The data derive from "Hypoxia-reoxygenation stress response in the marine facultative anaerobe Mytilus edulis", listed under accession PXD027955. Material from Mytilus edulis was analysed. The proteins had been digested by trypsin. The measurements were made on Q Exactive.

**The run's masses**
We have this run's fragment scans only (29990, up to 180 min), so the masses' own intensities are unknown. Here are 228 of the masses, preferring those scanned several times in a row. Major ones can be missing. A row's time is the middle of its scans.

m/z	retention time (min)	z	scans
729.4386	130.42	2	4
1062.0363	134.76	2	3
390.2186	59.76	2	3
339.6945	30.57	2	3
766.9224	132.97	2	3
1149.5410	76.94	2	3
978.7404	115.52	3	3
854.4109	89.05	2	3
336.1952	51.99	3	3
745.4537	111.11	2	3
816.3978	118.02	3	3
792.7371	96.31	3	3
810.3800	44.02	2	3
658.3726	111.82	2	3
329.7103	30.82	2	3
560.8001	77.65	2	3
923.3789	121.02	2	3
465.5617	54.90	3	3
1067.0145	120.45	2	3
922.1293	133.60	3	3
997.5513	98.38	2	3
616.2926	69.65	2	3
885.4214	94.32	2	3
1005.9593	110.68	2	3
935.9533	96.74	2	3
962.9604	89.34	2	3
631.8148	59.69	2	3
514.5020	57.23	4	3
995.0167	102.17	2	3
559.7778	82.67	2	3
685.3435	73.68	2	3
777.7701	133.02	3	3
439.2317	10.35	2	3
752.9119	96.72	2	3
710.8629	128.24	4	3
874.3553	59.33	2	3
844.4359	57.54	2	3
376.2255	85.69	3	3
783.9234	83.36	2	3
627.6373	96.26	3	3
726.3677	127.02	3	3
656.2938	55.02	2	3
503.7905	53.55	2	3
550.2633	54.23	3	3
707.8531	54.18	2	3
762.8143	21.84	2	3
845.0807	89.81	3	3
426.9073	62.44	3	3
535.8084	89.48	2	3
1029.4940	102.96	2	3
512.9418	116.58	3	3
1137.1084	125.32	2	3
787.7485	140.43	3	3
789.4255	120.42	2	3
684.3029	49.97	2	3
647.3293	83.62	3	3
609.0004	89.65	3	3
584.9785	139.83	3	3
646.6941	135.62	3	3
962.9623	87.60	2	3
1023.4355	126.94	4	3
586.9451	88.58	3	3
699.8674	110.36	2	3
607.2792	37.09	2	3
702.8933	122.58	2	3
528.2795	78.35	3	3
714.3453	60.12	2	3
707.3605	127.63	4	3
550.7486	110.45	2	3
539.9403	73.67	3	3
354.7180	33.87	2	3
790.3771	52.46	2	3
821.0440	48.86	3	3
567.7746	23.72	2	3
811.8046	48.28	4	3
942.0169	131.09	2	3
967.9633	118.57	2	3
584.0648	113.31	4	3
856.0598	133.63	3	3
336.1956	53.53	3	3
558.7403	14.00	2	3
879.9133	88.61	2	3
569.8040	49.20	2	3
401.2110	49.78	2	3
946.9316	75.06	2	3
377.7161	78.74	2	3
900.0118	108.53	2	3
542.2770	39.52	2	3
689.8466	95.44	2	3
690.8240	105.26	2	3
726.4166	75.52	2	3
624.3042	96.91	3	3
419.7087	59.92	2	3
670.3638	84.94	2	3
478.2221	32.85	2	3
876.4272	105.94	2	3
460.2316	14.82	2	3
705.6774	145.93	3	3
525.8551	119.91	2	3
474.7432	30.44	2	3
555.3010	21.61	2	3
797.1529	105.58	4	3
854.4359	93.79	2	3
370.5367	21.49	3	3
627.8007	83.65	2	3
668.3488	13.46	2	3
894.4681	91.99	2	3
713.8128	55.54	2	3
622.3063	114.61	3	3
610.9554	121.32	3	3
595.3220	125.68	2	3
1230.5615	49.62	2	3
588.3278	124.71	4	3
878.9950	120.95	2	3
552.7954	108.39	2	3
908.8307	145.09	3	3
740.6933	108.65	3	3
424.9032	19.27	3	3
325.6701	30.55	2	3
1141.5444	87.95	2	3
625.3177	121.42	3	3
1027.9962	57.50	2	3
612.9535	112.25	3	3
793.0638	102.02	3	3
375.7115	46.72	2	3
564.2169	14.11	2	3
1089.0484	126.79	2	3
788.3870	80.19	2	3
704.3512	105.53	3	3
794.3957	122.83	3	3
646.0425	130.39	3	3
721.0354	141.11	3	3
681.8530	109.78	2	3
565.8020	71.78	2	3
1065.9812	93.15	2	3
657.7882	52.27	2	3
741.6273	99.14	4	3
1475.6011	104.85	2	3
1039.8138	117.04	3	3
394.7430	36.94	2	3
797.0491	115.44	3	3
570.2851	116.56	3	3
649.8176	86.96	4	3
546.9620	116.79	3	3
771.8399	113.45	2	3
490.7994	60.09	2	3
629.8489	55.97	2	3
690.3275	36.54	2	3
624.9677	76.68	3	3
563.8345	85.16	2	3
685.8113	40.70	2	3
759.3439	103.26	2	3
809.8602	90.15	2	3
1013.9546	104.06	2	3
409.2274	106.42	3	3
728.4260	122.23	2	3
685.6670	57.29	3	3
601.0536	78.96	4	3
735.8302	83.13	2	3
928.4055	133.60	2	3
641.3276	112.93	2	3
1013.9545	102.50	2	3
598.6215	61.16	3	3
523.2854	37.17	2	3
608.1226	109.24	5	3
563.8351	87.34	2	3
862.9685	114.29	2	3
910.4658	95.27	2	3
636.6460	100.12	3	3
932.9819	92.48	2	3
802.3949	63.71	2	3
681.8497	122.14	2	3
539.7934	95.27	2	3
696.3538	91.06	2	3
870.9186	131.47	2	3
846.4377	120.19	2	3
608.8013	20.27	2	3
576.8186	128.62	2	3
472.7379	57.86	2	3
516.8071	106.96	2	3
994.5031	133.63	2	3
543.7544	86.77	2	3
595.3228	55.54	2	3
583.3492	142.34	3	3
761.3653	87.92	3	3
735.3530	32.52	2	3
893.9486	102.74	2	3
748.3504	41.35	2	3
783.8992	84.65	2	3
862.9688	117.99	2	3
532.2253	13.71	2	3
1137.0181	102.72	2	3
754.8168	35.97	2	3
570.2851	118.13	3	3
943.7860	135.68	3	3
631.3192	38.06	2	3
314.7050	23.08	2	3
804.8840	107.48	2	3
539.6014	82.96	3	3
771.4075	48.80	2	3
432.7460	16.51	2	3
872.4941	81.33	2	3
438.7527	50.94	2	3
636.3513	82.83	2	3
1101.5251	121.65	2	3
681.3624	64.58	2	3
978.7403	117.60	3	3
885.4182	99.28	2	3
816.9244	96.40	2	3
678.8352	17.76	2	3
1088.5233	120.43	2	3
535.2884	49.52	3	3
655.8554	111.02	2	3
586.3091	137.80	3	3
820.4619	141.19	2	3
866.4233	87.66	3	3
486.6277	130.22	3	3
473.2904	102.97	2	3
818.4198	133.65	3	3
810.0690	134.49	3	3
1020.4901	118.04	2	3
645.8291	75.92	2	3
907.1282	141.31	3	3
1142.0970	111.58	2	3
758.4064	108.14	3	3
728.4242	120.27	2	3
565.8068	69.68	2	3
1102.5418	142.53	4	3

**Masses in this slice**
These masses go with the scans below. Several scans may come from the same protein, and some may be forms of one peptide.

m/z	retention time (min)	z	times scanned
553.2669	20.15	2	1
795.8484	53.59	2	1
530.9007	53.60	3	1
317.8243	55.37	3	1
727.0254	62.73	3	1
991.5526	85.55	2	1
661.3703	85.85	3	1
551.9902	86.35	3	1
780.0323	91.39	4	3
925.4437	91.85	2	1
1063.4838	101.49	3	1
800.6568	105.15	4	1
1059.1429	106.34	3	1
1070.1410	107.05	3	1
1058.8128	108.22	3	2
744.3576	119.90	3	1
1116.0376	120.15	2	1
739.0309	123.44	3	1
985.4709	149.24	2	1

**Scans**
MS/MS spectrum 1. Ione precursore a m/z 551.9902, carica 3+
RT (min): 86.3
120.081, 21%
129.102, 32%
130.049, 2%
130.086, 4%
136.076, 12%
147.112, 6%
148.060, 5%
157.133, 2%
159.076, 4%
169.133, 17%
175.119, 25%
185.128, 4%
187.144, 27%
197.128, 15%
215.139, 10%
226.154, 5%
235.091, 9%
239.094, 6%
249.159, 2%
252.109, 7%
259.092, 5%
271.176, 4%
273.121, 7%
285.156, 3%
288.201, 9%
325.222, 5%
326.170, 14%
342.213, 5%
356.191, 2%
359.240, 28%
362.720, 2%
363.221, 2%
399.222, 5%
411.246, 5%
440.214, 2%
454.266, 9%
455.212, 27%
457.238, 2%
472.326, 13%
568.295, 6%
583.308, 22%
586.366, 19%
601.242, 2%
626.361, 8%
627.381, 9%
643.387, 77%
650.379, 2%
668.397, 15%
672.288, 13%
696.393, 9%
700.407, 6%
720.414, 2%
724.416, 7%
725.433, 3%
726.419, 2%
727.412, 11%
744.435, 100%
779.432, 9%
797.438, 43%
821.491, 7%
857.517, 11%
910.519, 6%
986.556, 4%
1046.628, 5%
Ion assignments: 175.12 -> y1 | 288.20 -> y2 | 359.24 -> y3 | 472.33 -> y4 | 586.37 -> y5 | 643.39 -> y6 | 744.44 -> y7 | 857.52 -> y8 | 986.56 -> y9 | 720.41 -> y13^2 | 215.14 -> b2 | 668.40 -> b6 | 797.44 -> b7 | 399.22 -> b7^2 | 910.52 -> b8 | 271.18 -> y2-NH3 | 342.21 -> y3-NH3 | 626.36 -> y6-NH3 | 726.42 -> y7-H2O | 727.41 -> y7-NH3 | 197.13 -> b2-H2O | 325.22 -> b3-H2O | 779.43 -> b7-H2O | 583.31 -> b11-NH3^2 | 187.14 -> a2 | 157.13 -> int. IA-CO | 159.08 -> int. TG | 185.13 -> int. IA | 226.15 -> int. KP | 259.09 -> int. EE | 273.12 -> int. TGN | 285.16 -> int. GNI | 326.17 -> int. PVE | 356.19 -> int. GNIA | 454.27 -> int. KPVE | 455.21 -> int. PVEE | 568.30 -> int. PVEEI
Rank 1: TLKPVEEITGNIAIR
Conf.: 99%
Source protein: Large ribosomal subunit protein mL40 (MEDL_14018, A0A8S3QUU8)

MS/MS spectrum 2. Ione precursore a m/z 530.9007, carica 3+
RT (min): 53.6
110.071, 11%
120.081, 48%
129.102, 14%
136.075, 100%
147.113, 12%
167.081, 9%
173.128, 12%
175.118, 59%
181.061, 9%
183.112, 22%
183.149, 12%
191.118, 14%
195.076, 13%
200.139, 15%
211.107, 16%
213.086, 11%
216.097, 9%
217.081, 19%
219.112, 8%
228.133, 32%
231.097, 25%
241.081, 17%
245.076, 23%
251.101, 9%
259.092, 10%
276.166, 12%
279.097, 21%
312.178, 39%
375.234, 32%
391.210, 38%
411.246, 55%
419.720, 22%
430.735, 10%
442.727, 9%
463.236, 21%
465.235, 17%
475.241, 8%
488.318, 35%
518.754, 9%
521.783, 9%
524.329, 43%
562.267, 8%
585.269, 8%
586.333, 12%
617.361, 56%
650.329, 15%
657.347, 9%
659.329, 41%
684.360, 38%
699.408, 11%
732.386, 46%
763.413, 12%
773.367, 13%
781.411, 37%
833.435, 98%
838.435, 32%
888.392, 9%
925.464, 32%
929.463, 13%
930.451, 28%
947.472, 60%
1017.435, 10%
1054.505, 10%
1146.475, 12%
Ion assignments: 175.12 -> y1 | 312.18 -> y2 | 411.25 -> y3 | 524.33 -> y4 | 684.36 -> y5 | 781.41 -> y6 | 391.21 -> y6^2 | 838.44 -> y7 | 419.72 -> y7^2 | 925.46 -> y8 | 463.24 -> y8^2 | 1054.51 -> y9 | 585.27 -> y10^2 | 259.09 -> b2 | 518.75 -> y9-H2O^2 | 241.08 -> b2-H2O | 231.10 -> a2 | 110.07 -> imm. H | 136.08 -> imm. Y
Rank 1: EEYDESGPC[Carbamidomethyl]IVHR
Conf.: 99%
Source protein: a variant or close relative of ACTB_G1 (MEDL_9034, A0A8S3QAG3)
Likely interfering peptide: FANIEEDNPSYHR (3+), giving 219.11 -> b2 | 475.24 -> y3 | 659.33 -> y5 | 773.37 -> y6 | 888.39 -> y7 | 1017.44 -> y8 | 1146.48 -> y9

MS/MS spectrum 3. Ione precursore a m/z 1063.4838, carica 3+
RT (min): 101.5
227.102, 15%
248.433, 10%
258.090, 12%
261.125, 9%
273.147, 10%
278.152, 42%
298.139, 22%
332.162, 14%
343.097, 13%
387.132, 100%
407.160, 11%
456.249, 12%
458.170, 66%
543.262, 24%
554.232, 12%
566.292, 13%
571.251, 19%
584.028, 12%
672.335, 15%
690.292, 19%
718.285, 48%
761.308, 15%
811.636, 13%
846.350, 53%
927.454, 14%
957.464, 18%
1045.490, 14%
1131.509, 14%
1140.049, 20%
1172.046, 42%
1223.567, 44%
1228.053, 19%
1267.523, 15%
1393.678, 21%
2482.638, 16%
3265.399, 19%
Ion assignments: 278.15 -> y2 | 957.46 -> y8 | 1223.57 -> y10 | 1393.68 -> y12 | 1172.05 -> y21^2 | 258.09 -> b2 | 387.13 -> b3 | 458.17 -> b4 | 571.25 -> b5 | 718.29 -> b6 | 846.35 -> b7 | 261.13 -> y2-NH3 | 1140.05 -> y21-CH4SO^2 | 690.29 -> a6 | 227.10 -> int. PE | 298.14 -> int. PEA | 332.16 -> int. ALM[Oxidation]
Rank 1: C[Carbamidomethyl]PEALM[Oxidation]QPSFLGM[Oxidation]ETAGIHETTYNSIMK
Conf.: 90%
Source protein: a variant or close relative of ACTB_G1 (MEDL_9034, A0A8S3QAG3)

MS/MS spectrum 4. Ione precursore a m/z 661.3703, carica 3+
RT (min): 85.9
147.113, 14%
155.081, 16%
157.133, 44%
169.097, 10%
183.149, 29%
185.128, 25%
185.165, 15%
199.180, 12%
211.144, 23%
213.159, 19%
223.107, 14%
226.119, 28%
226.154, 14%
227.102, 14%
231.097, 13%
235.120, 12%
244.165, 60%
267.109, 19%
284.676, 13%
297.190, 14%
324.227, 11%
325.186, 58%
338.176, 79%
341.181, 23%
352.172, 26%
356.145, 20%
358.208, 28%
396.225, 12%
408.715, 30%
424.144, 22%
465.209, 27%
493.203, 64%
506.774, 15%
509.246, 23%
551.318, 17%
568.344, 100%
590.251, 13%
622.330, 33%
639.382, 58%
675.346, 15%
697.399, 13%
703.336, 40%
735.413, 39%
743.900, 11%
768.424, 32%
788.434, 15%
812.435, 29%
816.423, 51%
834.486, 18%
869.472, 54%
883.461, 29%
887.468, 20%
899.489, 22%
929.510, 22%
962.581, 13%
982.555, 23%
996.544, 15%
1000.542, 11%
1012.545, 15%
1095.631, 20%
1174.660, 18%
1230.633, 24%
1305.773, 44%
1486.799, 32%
Ion assignments: 147.11 -> y1 | 244.17 -> y2 | 358.21 -> y3 | 568.34 -> y5 | 284.68 -> y5^2 | 639.38 -> y6 | 768.42 -> y7 | 869.47 -> y8 | 982.56 -> y9 | 1095.63 -> y10 | 1305.77 -> y12 | 899.49 -> y16^2 | 185.13 -> b2 | 887.47 -> b8 | 1000.54 -> b9 | 226.15 -> y2-H2O | 341.18 -> y3-NH3 | 551.32 -> y5-NH3 | 157.13 -> a2 | 324.23 -> int. PIL | 325.19 -> int. PLN | 356.15 -> int. PEE | 396.23 -> int. APLN | 493.20 -> int. PEEH | 703.34 -> int. PEEHPI
Rank 1: IAPEEHPILLTEAPLNPK
Conf.: 99%
Source protein: a variant or close relative of ACTB_G1 (MEDL_9034, A0A8S3QAG3)

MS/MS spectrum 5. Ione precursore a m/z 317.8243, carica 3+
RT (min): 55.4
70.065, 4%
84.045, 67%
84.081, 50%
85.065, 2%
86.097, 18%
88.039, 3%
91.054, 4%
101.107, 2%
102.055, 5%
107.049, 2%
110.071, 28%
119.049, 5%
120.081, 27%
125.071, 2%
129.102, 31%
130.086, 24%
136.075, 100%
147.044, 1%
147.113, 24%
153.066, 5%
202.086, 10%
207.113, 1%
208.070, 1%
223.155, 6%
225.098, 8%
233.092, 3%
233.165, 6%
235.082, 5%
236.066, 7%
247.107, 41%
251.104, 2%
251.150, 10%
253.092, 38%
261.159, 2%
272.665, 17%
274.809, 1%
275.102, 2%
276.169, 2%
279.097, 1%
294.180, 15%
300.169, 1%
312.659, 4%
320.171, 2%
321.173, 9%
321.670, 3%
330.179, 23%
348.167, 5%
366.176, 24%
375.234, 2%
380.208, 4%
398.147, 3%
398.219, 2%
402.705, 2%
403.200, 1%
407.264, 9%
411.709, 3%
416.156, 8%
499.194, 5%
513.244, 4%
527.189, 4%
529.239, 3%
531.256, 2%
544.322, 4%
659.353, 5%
Ion assignments: -
Rank 1: unknown

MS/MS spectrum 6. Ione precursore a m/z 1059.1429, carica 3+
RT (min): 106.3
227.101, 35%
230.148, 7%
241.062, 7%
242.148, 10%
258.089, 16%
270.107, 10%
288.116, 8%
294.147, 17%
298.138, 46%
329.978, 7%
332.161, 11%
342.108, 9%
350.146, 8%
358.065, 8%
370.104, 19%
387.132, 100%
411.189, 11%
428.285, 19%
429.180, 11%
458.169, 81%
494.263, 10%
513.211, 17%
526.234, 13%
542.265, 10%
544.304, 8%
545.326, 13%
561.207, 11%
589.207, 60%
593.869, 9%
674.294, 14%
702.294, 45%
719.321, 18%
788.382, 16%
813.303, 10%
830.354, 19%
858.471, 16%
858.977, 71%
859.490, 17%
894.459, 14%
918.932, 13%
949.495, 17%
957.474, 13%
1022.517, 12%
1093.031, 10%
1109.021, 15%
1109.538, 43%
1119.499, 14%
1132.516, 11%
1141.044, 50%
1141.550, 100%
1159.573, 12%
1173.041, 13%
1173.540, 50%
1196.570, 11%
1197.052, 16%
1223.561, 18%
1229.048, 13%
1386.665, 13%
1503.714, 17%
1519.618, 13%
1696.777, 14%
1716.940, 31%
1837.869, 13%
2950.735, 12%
Ion assignments: 957.47 -> y8 | 1223.56 -> y10 | 1696.78 -> y15 | 1173.04 -> y21^2 | 258.09 -> b2 | 387.13 -> b3 | 458.17 -> b4 | 589.21 -> b5 | 702.29 -> b6 | 830.35 -> b7 | 1141.04 -> y21-CH4SO^2 | 674.29 -> a6 | 298.14 -> int. PEA | 332.16 -> int. PSF | 429.18 -> int. PEAM | 542.27 -> int. PEAML | 1141.55 -> y21-CH4SO^2 iso1 | 1173.54 -> y21^2 iso1
Rank 1: C[Carbamidomethyl]PEAMLQPSFLGM[Oxidation]ESSGLHETTYNSIMK via the M+1 peak
Conf.: 80%
Also possible: C[Carbamidomethyl]PEAMLQPSFLGMESSGLHETTYNSIM[Oxidation]K via the M+1 peak (confidence 10%)
Source protein: a variant or close relative of ACTB_G1 (MEDL_9034, A0A8S3QAG3)

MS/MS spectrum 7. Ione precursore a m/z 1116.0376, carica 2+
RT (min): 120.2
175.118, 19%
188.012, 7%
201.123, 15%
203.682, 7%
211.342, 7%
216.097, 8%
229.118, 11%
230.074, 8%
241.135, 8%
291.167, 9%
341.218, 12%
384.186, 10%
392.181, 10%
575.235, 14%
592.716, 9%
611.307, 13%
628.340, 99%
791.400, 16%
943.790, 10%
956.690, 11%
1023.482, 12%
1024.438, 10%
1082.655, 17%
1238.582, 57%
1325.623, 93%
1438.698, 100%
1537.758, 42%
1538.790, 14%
Ion assignments: 175.12 -> y1 | 628.34 -> y6 | 791.40 -> y7 | 1023.48 -> y9 | 1238.58 -> y12 | 1325.62 -> y13 | 1438.70 -> y14 | 1537.76 -> y15 | 229.12 -> b2 | 392.18 -> b3 | 611.31 -> y6-NH3 | 201.12 -> a2 | 216.10 -> int. NT
Rank 1: DLYSNTVLSGGTTMYPGIADR
Conf.: 99%
Source protein: a variant or close relative of ACTB_G1 (MEDL_9034, A0A8S3QAG3)

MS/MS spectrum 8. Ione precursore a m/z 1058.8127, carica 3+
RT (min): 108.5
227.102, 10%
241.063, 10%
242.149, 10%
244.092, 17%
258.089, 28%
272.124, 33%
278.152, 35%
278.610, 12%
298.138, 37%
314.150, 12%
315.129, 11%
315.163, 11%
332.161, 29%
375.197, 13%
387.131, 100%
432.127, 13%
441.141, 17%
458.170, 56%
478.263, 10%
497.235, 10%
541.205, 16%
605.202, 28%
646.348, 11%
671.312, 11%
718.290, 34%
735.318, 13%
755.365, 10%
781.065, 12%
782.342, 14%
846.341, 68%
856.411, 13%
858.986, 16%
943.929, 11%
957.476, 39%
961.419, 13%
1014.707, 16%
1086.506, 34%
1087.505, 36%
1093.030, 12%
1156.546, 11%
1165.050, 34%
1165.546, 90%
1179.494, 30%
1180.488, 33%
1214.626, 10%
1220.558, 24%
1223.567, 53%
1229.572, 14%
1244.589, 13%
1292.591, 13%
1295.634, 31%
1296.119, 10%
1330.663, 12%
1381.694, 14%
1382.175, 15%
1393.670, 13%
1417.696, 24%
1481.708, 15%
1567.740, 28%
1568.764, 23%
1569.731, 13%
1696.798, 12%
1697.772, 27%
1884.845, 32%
Ion assignments: 278.15 -> y2 | 478.26 -> y4 | 755.37 -> y6 | 856.41 -> y7 | 957.48 -> y8 | 1086.51 -> y9 | 1223.57 -> y10 | 1393.67 -> y12 | 1567.74 -> y14 | 1696.80 -> y15 | 1884.85 -> y17 | 1165.05 -> y21^2 | 258.09 -> b2 | 387.13 -> b3 | 458.17 -> b4 | 605.20 -> b5 | 718.29 -> b6 | 846.34 -> b7 | 1156.55 -> y21-NH3^2 | 1220.56 -> y22-NH3^2 | 541.21 -> b5-CH4SO | 782.34 -> b7-CH4SO | 227.10 -> int. PE | 242.15 -> int. LQ | 298.14 -> int. PEA | 315.16 -> int. NSI | 332.16 -> int. AM[Oxidation]L | 1087.51 -> y9 iso1 | 1165.55 -> y21^2 iso1
Rank 1: C[Carbamidomethyl]PEAM[Oxidation]LQPSFLGMESSGLHETTYNSIMK
Conf.: 99%
Source protein: a variant or close relative of ACTB_G1 (MEDL_9034, A0A8S3QAG3)

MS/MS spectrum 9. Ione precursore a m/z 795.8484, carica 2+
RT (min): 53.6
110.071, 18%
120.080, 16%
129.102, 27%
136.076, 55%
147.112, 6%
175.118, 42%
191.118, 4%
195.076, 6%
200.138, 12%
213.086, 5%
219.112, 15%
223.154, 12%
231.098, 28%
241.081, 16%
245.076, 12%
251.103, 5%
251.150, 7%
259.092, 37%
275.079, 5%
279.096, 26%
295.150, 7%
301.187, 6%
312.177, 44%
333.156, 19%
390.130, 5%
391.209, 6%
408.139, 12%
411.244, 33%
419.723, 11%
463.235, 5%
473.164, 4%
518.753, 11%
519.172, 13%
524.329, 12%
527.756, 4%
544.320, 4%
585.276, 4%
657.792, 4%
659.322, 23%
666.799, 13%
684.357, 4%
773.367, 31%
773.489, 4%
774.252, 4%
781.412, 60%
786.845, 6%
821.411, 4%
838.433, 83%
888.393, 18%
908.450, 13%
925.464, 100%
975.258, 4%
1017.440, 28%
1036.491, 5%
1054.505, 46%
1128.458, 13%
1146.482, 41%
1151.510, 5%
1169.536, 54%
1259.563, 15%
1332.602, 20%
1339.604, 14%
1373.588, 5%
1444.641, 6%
Same neutral mass as scan 2, in a different charge state and at about the same time. The peaks in common include that scan's y6, y6^2, y7, y7^2, y8, y8^2, y9 and y10^2.
Ion assignments: 175.12 -> y1 | 312.18 -> y2 | 411.24 -> y3 | 524.33 -> y4 | 684.36 -> y5 | 781.41 -> y6 | 391.21 -> y6^2 | 838.43 -> y7 | 419.72 -> y7^2 | 925.46 -> y8 | 463.24 -> y8^2 | 1054.51 -> y9 | 527.76 -> y9^2 | 1169.54 -> y10 | 585.28 -> y10^2 | 1332.60 -> y11 | 666.80 -> y11^2 | 259.09 -> b2 | 295.15 -> y2-NH3 | 821.41 -> y7-NH3 | 1036.49 -> y9-H2O | 518.75 -> y9-H2O^2 | 657.79 -> y11-H2O^2 | 241.08 -> b2-H2O | 519.17 -> b4-H2O | 231.10 -> a2 | 786.85 -> precursor-H2O^2 | 245.08 -> int. DE | 251.10 -> int. YD-CO | 279.10 -> int. YD | 390.13 -> int. EYD-H2O | 408.14 -> int. EYD | 110.07 -> imm. H | 136.08 -> imm. Y
Rank 1: EEYDESGPC[Carbamidomethyl]IVHR
Conf.: 99%
Source protein: a variant or close relative of ACTB_G1 (MEDL_9034, A0A8S3QAG3)

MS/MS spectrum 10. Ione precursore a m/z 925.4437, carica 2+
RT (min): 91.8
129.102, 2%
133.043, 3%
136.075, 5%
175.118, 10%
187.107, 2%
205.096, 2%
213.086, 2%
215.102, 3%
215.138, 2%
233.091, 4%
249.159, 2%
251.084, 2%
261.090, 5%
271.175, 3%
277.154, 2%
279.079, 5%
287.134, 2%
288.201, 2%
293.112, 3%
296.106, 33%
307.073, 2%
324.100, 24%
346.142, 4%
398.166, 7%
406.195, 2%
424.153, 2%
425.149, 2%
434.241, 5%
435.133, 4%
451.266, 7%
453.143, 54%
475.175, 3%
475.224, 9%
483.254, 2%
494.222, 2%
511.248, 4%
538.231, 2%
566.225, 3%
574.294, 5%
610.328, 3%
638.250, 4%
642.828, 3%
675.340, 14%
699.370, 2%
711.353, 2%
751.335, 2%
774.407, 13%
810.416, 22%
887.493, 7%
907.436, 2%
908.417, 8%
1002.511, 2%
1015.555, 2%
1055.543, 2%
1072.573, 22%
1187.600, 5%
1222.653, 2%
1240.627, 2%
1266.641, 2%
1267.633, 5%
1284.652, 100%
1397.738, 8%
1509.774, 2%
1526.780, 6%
Ion assignments: 175.12 -> y1 | 475.22 -> y4 | 574.29 -> y5 | 675.34 -> y6 | 774.41 -> y7 | 887.49 -> y8 | 1015.56 -> y9 | 1072.57 -> y10 | 1187.60 -> y11 | 1284.65 -> y12 | 642.83 -> y12^2 | 1397.74 -> y13 | 699.37 -> y13^2 | 1526.78 -> y14 | 324.10 -> b2 | 453.14 -> b3 | 566.23 -> b4 | 287.13 -> y2-NH3 | 1055.54 -> y10-NH3 | 1266.64 -> y12-H2O | 1267.63 -> y12-NH3 | 435.13 -> b3-H2O | 133.04 -> a1 | 296.11 -> a2 | 425.15 -> a3 | 538.23 -> a4 | 213.09 -> int. PD | 293.11 -> int. YE | 398.17 -> int. PDGQ | 406.20 -> int. YEL | 511.25 -> int. PDGQI | 136.08 -> imm. Y
Rank 1: C[Carbamidomethyl]YELPDGQIVTVGNER
Conf.: 99%
Source protein: a variant or close relative of ACTB_G1 (MEDL_9034, A0A8S3QAG3)

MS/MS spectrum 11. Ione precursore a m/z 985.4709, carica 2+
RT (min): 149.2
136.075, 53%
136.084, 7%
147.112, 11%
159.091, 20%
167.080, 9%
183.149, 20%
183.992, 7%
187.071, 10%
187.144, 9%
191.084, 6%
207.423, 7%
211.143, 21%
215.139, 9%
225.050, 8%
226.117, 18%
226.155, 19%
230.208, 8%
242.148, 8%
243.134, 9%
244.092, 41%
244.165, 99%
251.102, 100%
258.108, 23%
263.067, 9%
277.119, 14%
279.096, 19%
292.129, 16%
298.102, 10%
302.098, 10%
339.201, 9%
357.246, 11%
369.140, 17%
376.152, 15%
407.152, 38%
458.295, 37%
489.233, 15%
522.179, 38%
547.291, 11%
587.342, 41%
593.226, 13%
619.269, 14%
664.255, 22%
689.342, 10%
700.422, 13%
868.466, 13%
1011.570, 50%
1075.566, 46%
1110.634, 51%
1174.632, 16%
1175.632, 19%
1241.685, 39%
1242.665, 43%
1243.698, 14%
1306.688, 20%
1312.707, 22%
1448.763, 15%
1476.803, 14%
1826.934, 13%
Ion assignments: 147.11 -> y1 | 244.17 -> y2 | 357.25 -> y3 | 458.30 -> y4 | 587.34 -> y5 | 700.42 -> y6 | 1075.57 -> y9 | 1174.63 -> y10 | 279.10 -> b2 | 407.15 -> b3 | 522.18 -> b4 | 593.23 -> b5 | 664.26 -> b6 | 226.16 -> y2-H2O | 1011.57 -> y9-CH4SO | 1110.63 -> y10-CH4SO | 1312.71 -> y12-CH4SO | 251.10 -> a2 | 183.15 -> int. LP-CO | 187.07 -> int. DA | 187.14 -> int. TL-CO | 211.14 -> int. LP | 215.14 -> int. TL | 243.13 -> int. LE | 244.09 -> int. QD | 258.11 -> int. DAA | 263.07 -> int. DM[Oxidation] | 292.13 -> int. YQ | 376.15 -> int. DM[Oxidation]I | 489.23 -> int. DM[Oxidation]IL | 136.08 -> imm. Y | 1175.63 -> y10 iso1
Rank 1: DYQDAAMVDM[Oxidation]ILETLPK via the M+1 peak
Conf.: 90%
Source protein: FLOT (MEDL_56872, A0A8S3UFP1)

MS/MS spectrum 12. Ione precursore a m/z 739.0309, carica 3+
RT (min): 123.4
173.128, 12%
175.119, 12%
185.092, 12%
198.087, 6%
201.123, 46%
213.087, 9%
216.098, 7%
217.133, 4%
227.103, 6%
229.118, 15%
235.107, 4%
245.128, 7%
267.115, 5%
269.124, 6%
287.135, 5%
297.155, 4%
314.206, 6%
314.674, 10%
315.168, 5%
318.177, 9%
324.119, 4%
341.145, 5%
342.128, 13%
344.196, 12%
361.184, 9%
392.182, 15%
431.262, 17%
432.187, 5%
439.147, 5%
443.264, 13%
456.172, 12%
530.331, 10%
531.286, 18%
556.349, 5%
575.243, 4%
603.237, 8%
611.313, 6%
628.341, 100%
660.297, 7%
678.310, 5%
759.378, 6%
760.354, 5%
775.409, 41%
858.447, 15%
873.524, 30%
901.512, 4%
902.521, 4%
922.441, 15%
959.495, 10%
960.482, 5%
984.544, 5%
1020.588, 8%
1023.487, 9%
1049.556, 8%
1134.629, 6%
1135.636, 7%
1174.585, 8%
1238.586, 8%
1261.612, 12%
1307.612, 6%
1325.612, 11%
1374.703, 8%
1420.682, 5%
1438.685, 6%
Ion assignments: -
Rank 1: unidentified

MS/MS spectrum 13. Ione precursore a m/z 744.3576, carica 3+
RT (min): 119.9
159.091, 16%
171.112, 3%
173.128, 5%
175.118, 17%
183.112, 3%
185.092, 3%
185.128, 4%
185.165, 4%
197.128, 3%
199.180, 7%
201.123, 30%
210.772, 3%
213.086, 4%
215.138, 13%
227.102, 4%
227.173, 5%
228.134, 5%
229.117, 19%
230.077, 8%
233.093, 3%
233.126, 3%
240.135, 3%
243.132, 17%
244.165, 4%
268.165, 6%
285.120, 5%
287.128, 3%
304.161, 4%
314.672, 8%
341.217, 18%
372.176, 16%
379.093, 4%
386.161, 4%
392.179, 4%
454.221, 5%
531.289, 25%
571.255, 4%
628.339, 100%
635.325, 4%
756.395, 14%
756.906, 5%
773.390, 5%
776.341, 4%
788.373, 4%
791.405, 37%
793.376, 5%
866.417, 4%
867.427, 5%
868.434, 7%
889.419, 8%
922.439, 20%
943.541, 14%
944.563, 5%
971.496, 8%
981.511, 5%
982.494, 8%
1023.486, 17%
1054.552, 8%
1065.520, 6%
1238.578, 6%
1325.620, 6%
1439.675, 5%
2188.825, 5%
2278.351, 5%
Same neutral mass as scan 7, at another charge and at about the same time. Shared peaks include that scan's b2, b3, y1, y6, y7, y9, y12 and y13.
Ion assignments: 175.12 -> y1 | 531.29 -> y5 | 628.34 -> y6 | 314.67 -> y6^2 | 791.41 -> y7 | 922.44 -> y8 | 1023.49 -> y9 | 1238.58 -> y12 | 1325.62 -> y13 | 229.12 -> b2 | 392.18 -> b3 | 793.38 -> b7 | 773.39 -> y7-H2O | 776.34 -> b7-NH3 | 889.42 -> b8-NH3 | 201.12 -> a2 | 171.11 -> int. GI | 185.13 -> int. IA | 233.09 -> int. TM | 268.17 -> int. PGI
Rank 1: DLYSNTVLSGGTTMYPGIADR
Conf.: 99%
Source protein: a variant or close relative of ACTB_G1 (MEDL_9034, A0A8S3QAG3)

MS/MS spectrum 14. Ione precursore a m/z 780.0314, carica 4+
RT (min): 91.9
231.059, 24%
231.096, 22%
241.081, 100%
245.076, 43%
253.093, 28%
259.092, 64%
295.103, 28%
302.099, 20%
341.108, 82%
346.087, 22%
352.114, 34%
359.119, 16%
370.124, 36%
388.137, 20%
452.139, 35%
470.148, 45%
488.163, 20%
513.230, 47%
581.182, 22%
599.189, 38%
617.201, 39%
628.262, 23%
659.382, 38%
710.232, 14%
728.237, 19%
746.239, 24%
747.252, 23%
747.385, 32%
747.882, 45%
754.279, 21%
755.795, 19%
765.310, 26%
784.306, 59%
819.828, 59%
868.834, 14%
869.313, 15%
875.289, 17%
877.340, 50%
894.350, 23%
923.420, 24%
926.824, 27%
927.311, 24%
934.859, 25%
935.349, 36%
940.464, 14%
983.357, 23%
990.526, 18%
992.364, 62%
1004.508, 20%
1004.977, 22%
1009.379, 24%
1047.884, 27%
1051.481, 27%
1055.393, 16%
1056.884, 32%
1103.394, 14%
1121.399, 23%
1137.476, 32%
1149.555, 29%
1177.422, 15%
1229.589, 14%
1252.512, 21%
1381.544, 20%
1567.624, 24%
Ion assignments: -
Rank 1: unidentified

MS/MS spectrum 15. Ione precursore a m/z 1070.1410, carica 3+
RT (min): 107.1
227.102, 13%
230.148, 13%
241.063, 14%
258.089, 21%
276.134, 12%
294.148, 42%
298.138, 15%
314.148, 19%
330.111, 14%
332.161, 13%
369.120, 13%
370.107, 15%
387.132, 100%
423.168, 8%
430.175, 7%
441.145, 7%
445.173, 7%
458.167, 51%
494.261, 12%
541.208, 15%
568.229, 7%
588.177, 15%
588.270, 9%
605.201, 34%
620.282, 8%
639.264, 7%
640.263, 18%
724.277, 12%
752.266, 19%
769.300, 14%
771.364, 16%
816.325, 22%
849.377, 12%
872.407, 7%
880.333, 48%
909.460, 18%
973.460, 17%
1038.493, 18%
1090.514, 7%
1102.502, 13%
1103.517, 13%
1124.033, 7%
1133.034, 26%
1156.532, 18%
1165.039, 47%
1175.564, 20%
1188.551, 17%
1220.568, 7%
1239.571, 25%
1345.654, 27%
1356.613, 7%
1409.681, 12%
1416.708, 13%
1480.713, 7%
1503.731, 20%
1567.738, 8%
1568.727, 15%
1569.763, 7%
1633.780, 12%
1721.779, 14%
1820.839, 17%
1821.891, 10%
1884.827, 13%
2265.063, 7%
Ion assignments: 294.15 -> y2 | 494.26 -> y4 | 771.36 -> y6 | 872.41 -> y7 | 973.46 -> y8 | 1102.50 -> y9 | 1239.57 -> y10 | 620.28 -> y10^2 | 1409.68 -> y12 | 1480.71 -> y13 | 1567.74 -> y14 | 1884.83 -> y17 | 1165.04 -> y21^2 | 258.09 -> b2 | 387.13 -> b3 | 458.17 -> b4 | 605.20 -> b5 | 752.27 -> b6 | 880.33 -> b7 | 230.15 -> y2-CH4SO | 276.13 -> y2-H2O | 909.46 -> y8-CH4SO | 1175.56 -> y10-CH4SO | 1416.71 -> y13-CH4SO | 1503.73 -> y14-CH4SO | 1820.84 -> y17-CH4SO | 2265.06 -> y21-CH4SO | 1133.03 -> y21-CH4SO^2 | 1156.53 -> y21-NH3^2 | 1220.57 -> y22-NH3^2 | 369.12 -> b3-H2O | 541.21 -> b5-CH4SO | 816.33 -> b7-CH4SO | 430.18 -> a4 | 724.28 -> a6 | 227.10 -> int. PE | 298.14 -> int. PEA | 314.15 -> int. PSF-H2O | 332.16 -> int. PSF | 423.17 -> int. M[Oxidation]FQ | 445.17 -> int. PEAM[Oxidation]
Rank 1: C[Carbamidomethyl]PEAM[Oxidation]FQPSFLGMESAGIHETTYNSIM[Oxidation]K
Conf.: 50%
Also possible: C[Carbamidomethyl]PEAM[Oxidation]FQPSFLGMESAGLHETTYNSIM[Oxidation]K (confidence 50%)
Source protein: ACTB_G1 (MEDL_9034, A0A8S3QAG3)

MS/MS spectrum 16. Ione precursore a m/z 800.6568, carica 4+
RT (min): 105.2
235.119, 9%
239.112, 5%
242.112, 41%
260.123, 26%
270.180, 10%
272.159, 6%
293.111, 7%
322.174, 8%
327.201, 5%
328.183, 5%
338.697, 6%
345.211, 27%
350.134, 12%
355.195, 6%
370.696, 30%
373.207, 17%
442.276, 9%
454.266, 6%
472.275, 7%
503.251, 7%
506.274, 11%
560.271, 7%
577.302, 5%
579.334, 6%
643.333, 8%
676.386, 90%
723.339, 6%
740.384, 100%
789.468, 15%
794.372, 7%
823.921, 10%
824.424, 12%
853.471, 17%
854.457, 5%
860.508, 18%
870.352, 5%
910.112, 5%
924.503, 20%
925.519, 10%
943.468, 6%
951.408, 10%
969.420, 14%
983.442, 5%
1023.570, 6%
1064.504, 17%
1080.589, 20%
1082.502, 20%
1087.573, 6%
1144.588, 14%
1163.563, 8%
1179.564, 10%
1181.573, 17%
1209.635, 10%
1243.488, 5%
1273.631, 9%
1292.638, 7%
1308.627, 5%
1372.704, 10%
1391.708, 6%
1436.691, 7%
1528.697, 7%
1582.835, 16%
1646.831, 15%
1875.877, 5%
Ion assignments: 506.27 -> y4 | 643.33 -> y5 | 740.38 -> y6 | 370.70 -> y6^2 | 853.47 -> y7 | 924.50 -> y8 | 1087.57 -> y9 | 1144.59 -> y10 | 1273.63 -> y11 | 1436.69 -> y12 | 1646.83 -> y14 | 823.92 -> y14^2 | 910.11 -> y25^3 | 260.12 -> b3 | 373.21 -> b4 | 472.28 -> b5 | 442.28 -> y4-CH4SO | 579.33 -> y5-CH4SO | 676.39 -> y6-CH4SO | 338.70 -> y6-CH4SO^2 | 789.47 -> y7-CH4SO | 860.51 -> y8-CH4SO | 1023.57 -> y9-CH4SO | 1080.59 -> y10-CH4SO | 1209.64 -> y11-CH4SO | 1372.70 -> y12-CH4SO | 1582.84 -> y14-CH4SO | 242.11 -> b3-H2O | 355.20 -> b4-H2O | 454.27 -> b5-H2O | 345.21 -> a4 | 235.12 -> int. PH | 239.11 -> int. TH | 270.18 -> int. GIV | 272.16 -> int. TGI | 293.11 -> int. YE | 328.18 -> int. VLD | 350.13 -> int. YEG | 503.25 -> int. PIYE | 560.27 -> int. PIYEG | 824.42 -> y14^2 iso1
Rank 1: TTGIVLDSGDGVTHTVPIYEGYALPHAIM[Oxidation]R
Conf.: 90%
Source protein: ACTB_G1 (MEDL_9034, A0A8S3QAG3)

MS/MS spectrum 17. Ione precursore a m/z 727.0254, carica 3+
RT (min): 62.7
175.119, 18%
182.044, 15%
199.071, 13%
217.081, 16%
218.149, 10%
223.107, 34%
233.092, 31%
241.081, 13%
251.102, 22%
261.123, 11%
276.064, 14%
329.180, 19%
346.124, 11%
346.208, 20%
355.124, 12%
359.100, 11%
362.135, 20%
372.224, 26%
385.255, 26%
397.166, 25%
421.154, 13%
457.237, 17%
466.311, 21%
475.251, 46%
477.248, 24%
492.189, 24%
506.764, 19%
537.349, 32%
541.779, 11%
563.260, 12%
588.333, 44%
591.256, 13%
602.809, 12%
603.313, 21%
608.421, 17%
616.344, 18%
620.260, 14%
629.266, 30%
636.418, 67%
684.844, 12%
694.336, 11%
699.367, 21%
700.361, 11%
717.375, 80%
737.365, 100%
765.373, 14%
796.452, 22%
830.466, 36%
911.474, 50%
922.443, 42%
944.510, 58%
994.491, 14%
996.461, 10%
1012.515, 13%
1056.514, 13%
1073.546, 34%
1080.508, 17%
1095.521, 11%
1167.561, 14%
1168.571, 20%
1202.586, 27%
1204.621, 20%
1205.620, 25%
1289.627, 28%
Ion assignments: 477.25 -> y4 | 737.37 -> y6 | 922.44 -> y8 | 1080.51 -> y10 | 466.31 -> b4 | 537.35 -> b5 | 636.42 -> b6 | 796.45 -> b7 | 911.47 -> b8 | 1012.52 -> b9 | 506.76 -> b9^2 | 175.12 -> b3-H2O^2 | 1168.57 -> b11-H2O | 608.42 -> a6 | 421.15 -> int. PYC[Carbamidomethyl] | 492.19 -> int. PYC[Carbamidomethyl]A | 591.26 -> int. PYC[Carbamidomethyl]AV
Rank 1: RPLVAVC[Carbamidomethyl]DTSSAGQPYC[Carbamidomethyl]AVK
Conf.: 99%
Source protein: Breast carcinoma-amplified sequence 3,Breast carcinoma-amplified sequence 3 homolog (MEDL_20524, A0A8S3RC79)
Likely interfering peptide: YSEENLEIEQAK (2+), giving 218.15 -> y2 | 251.10 -> b2 | 346.21 -> y3 | 475.25 -> y4 | 588.33 -> y5 | 717.38 -> y6 | 1073.55 -> y9 | 1202.59 -> y10 | 1289.63 -> y11

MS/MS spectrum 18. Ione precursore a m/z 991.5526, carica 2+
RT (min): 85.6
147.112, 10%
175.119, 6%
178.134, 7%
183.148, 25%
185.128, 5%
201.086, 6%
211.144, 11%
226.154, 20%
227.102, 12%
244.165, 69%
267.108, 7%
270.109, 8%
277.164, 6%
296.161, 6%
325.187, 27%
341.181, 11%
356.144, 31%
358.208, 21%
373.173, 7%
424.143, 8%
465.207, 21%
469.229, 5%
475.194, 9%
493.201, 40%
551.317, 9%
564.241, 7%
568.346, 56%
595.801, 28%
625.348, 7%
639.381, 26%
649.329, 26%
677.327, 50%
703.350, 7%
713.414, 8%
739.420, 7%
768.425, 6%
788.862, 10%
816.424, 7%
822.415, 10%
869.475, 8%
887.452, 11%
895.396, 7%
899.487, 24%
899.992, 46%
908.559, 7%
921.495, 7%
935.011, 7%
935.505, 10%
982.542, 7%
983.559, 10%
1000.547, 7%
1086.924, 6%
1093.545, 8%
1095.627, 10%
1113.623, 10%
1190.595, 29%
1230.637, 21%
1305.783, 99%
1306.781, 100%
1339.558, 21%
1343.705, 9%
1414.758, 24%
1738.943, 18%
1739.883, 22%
Same neutral mass as scan 4, at another charge and at about the same time. The peaks in common include scan 4's y5, y6, y7, y8, y9, y10, y12 and y16^2.
Ion assignments: 147.11 -> y1 | 244.17 -> y2 | 358.21 -> y3 | 568.35 -> y5 | 639.38 -> y6 | 768.43 -> y7 | 869.48 -> y8 | 982.54 -> y9 | 1095.63 -> y10 | 1305.78 -> y12 | 899.49 -> y16^2 | 935.01 -> y17^2 | 185.13 -> b2 | 677.33 -> b6 | 887.45 -> b8 | 1000.55 -> b9 | 1113.62 -> b10 | 1343.71 -> b12 | 1414.76 -> b13 | 1738.94 -> b16 | 226.15 -> y2-H2O | 341.18 -> y3-NH3 | 551.32 -> y5-NH3 | 713.41 -> y13-NH3^2 | 649.33 -> a6 | 183.15 -> int. PI-CO | 201.09 -> int. EA | 211.14 -> int. PI | 227.10 -> int. PE | 267.11 -> int. EH | 325.19 -> int. PLN | 356.14 -> int. PEE | 493.20 -> int. PEEH | 899.99 -> y16^2 iso1 | 935.51 -> y17^2 iso1 | 1306.78 -> y12 iso1
Rank 1: IAPEEHPILLTEAPLNPK
Conf.: 99%
Source protein: a variant or close relative of ACTB_G1 (MEDL_9034, A0A8S3QAG3)

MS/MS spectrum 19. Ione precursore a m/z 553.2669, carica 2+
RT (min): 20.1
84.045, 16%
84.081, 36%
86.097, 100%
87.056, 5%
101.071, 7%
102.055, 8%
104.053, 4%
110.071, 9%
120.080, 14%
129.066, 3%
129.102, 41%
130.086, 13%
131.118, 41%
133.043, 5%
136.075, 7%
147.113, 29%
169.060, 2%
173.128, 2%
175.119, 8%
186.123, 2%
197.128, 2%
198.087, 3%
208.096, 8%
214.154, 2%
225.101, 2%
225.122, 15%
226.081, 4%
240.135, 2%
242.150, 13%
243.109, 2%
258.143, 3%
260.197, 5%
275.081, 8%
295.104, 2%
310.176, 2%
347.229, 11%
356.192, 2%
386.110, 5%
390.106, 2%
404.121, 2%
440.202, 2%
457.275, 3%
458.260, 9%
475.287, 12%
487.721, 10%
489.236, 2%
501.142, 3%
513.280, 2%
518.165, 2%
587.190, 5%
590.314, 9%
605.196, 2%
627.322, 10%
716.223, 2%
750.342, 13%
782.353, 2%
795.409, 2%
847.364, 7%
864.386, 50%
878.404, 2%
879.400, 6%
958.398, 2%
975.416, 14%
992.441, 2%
Ion assignments: 147.11 -> y1 | 260.20 -> y2 | 347.23 -> y3 | 475.29 -> y4 | 590.31 -> y5 | 750.34 -> y6 | 864.39 -> y7 | 992.44 -> y8 | 242.15 -> b2 | 356.19 -> b3 | 129.10 -> y1-H2O | 130.09 -> y1-NH3 | 457.28 -> y4-H2O | 458.26 -> y4-NH3 | 847.36 -> y7-NH3 | 975.42 -> y8-NH3 | 487.72 -> y8-H2O^2 | 225.12 -> b2-NH3 | 214.15 -> a2 | 243.11 -> int. QN | 275.08 -> int. NC[Carbamidomethyl] | 390.11 -> int. NC[Carbamidomethyl]D | 404.12 -> int. C[Carbamidomethyl]DQ | 518.17 -> int. QNC[Carbamidomethyl]D | 84.05 -> imm. Q-NH3 | 84.08 -> imm. K-NH3 | 86.10 -> imm. L/I | 87.06 -> imm. N | 101.07 -> imm. Q | 133.04 -> imm. C(cam)
Rank 1: LQNC[Carbamidomethyl]DQSLK
Conf.: 99%
Source protein: RUN and FYVE domain-containing protein 2,Protein RUFY3,RUN and FYVE domain-containing protein 1 (MEDL_25204, A0A8S3RRM0)

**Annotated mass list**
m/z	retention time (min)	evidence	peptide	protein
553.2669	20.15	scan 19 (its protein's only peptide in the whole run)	LQNC[Carbamidomethyl]DQSLK	RUN and FYVE domain-containing protein 2,Protein RUFY3,RUN and FYVE domain-containing protein 1 (A0A8S3RRM0) (rests on one peptide)
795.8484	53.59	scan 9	EEYDESGPC[Carbamidomethyl]IVHR	a variant or close relative of ACTB_G1 (A0A8S3QAG3)
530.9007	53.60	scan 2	EEYDESGPC[Carbamidomethyl]IVHR	a variant or close relative of ACTB_G1 (A0A8S3QAG3)
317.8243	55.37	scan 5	unassigned	-
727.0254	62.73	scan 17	RPLVAVC[Carbamidomethyl]DTSSAGQPYC[Carbamidomethyl]AVK	Breast carcinoma-amplified sequence 3,Breast carcinoma-amplified sequence 3 homolog (A0A8S3RC79)
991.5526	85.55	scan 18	IAPEEHPILLTEAPLNPK	a variant or close relative of ACTB_G1 (A0A8S3QAG3)
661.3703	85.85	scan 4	IAPEEHPILLTEAPLNPK	a variant or close relative of ACTB_G1 (A0A8S3QAG3)
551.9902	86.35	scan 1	TLKPVEEITGNIAIR	Large ribosomal subunit protein mL40 (A0A8S3QUU8)
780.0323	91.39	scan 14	unassigned	-
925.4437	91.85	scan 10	C[Carbamidomethyl]YELPDGQIVTVGNER	a variant or close relative of ACTB_G1 (A0A8S3QAG3)
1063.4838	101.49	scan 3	C[Carbamidomethyl]PEALM[Oxidation]QPSFLGM[Oxidation]ETAGIHETTYNSIMK	a variant or close relative of ACTB_G1 (A0A8S3QAG3)
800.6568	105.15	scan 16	TTGIVLDSGDGVTHTVPIYEGYALPHAIM[Oxidation]R	ACTB_G1 (A0A8S3QAG3)
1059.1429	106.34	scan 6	C[Carbamidomethyl]PEAMLQPSFLGM[Oxidation]ESSGLHETTYNSIMK via the M+1 peak (site uncertain)	a variant or close relative of ACTB_G1 (A0A8S3QAG3)
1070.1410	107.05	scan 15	C[Carbamidomethyl]PEAM[Oxidation]FQPSFLGMESAGIHETTYNSIM[Oxidation]K (I or L uncertain)	ACTB_G1 (A0A8S3QAG3)
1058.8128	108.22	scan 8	C[Carbamidomethyl]PEAM[Oxidation]LQPSFLGMESSGLHETTYNSIMK	a variant or close relative of ACTB_G1 (A0A8S3QAG3)
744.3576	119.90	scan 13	DLYSNTVLSGGTTMYPGIADR	a variant or close relative of ACTB_G1 (A0A8S3QAG3)
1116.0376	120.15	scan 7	DLYSNTVLSGGTTMYPGIADR	a variant or close relative of ACTB_G1 (A0A8S3QAG3)
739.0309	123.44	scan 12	unassigned	-
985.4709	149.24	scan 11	DYQDAAMVDM[Oxidation]ILETLPK via the M+1 peak	FLOT (A0A8S3UFP1)

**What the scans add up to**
- Scans 2, 3, 4, 6, 7, 8, 9, 10, 13, 15, 16 and 18: 8 peptides of ACTB_G1 (MEDL_9034, A0A8S3QAG3) or of its close relatives.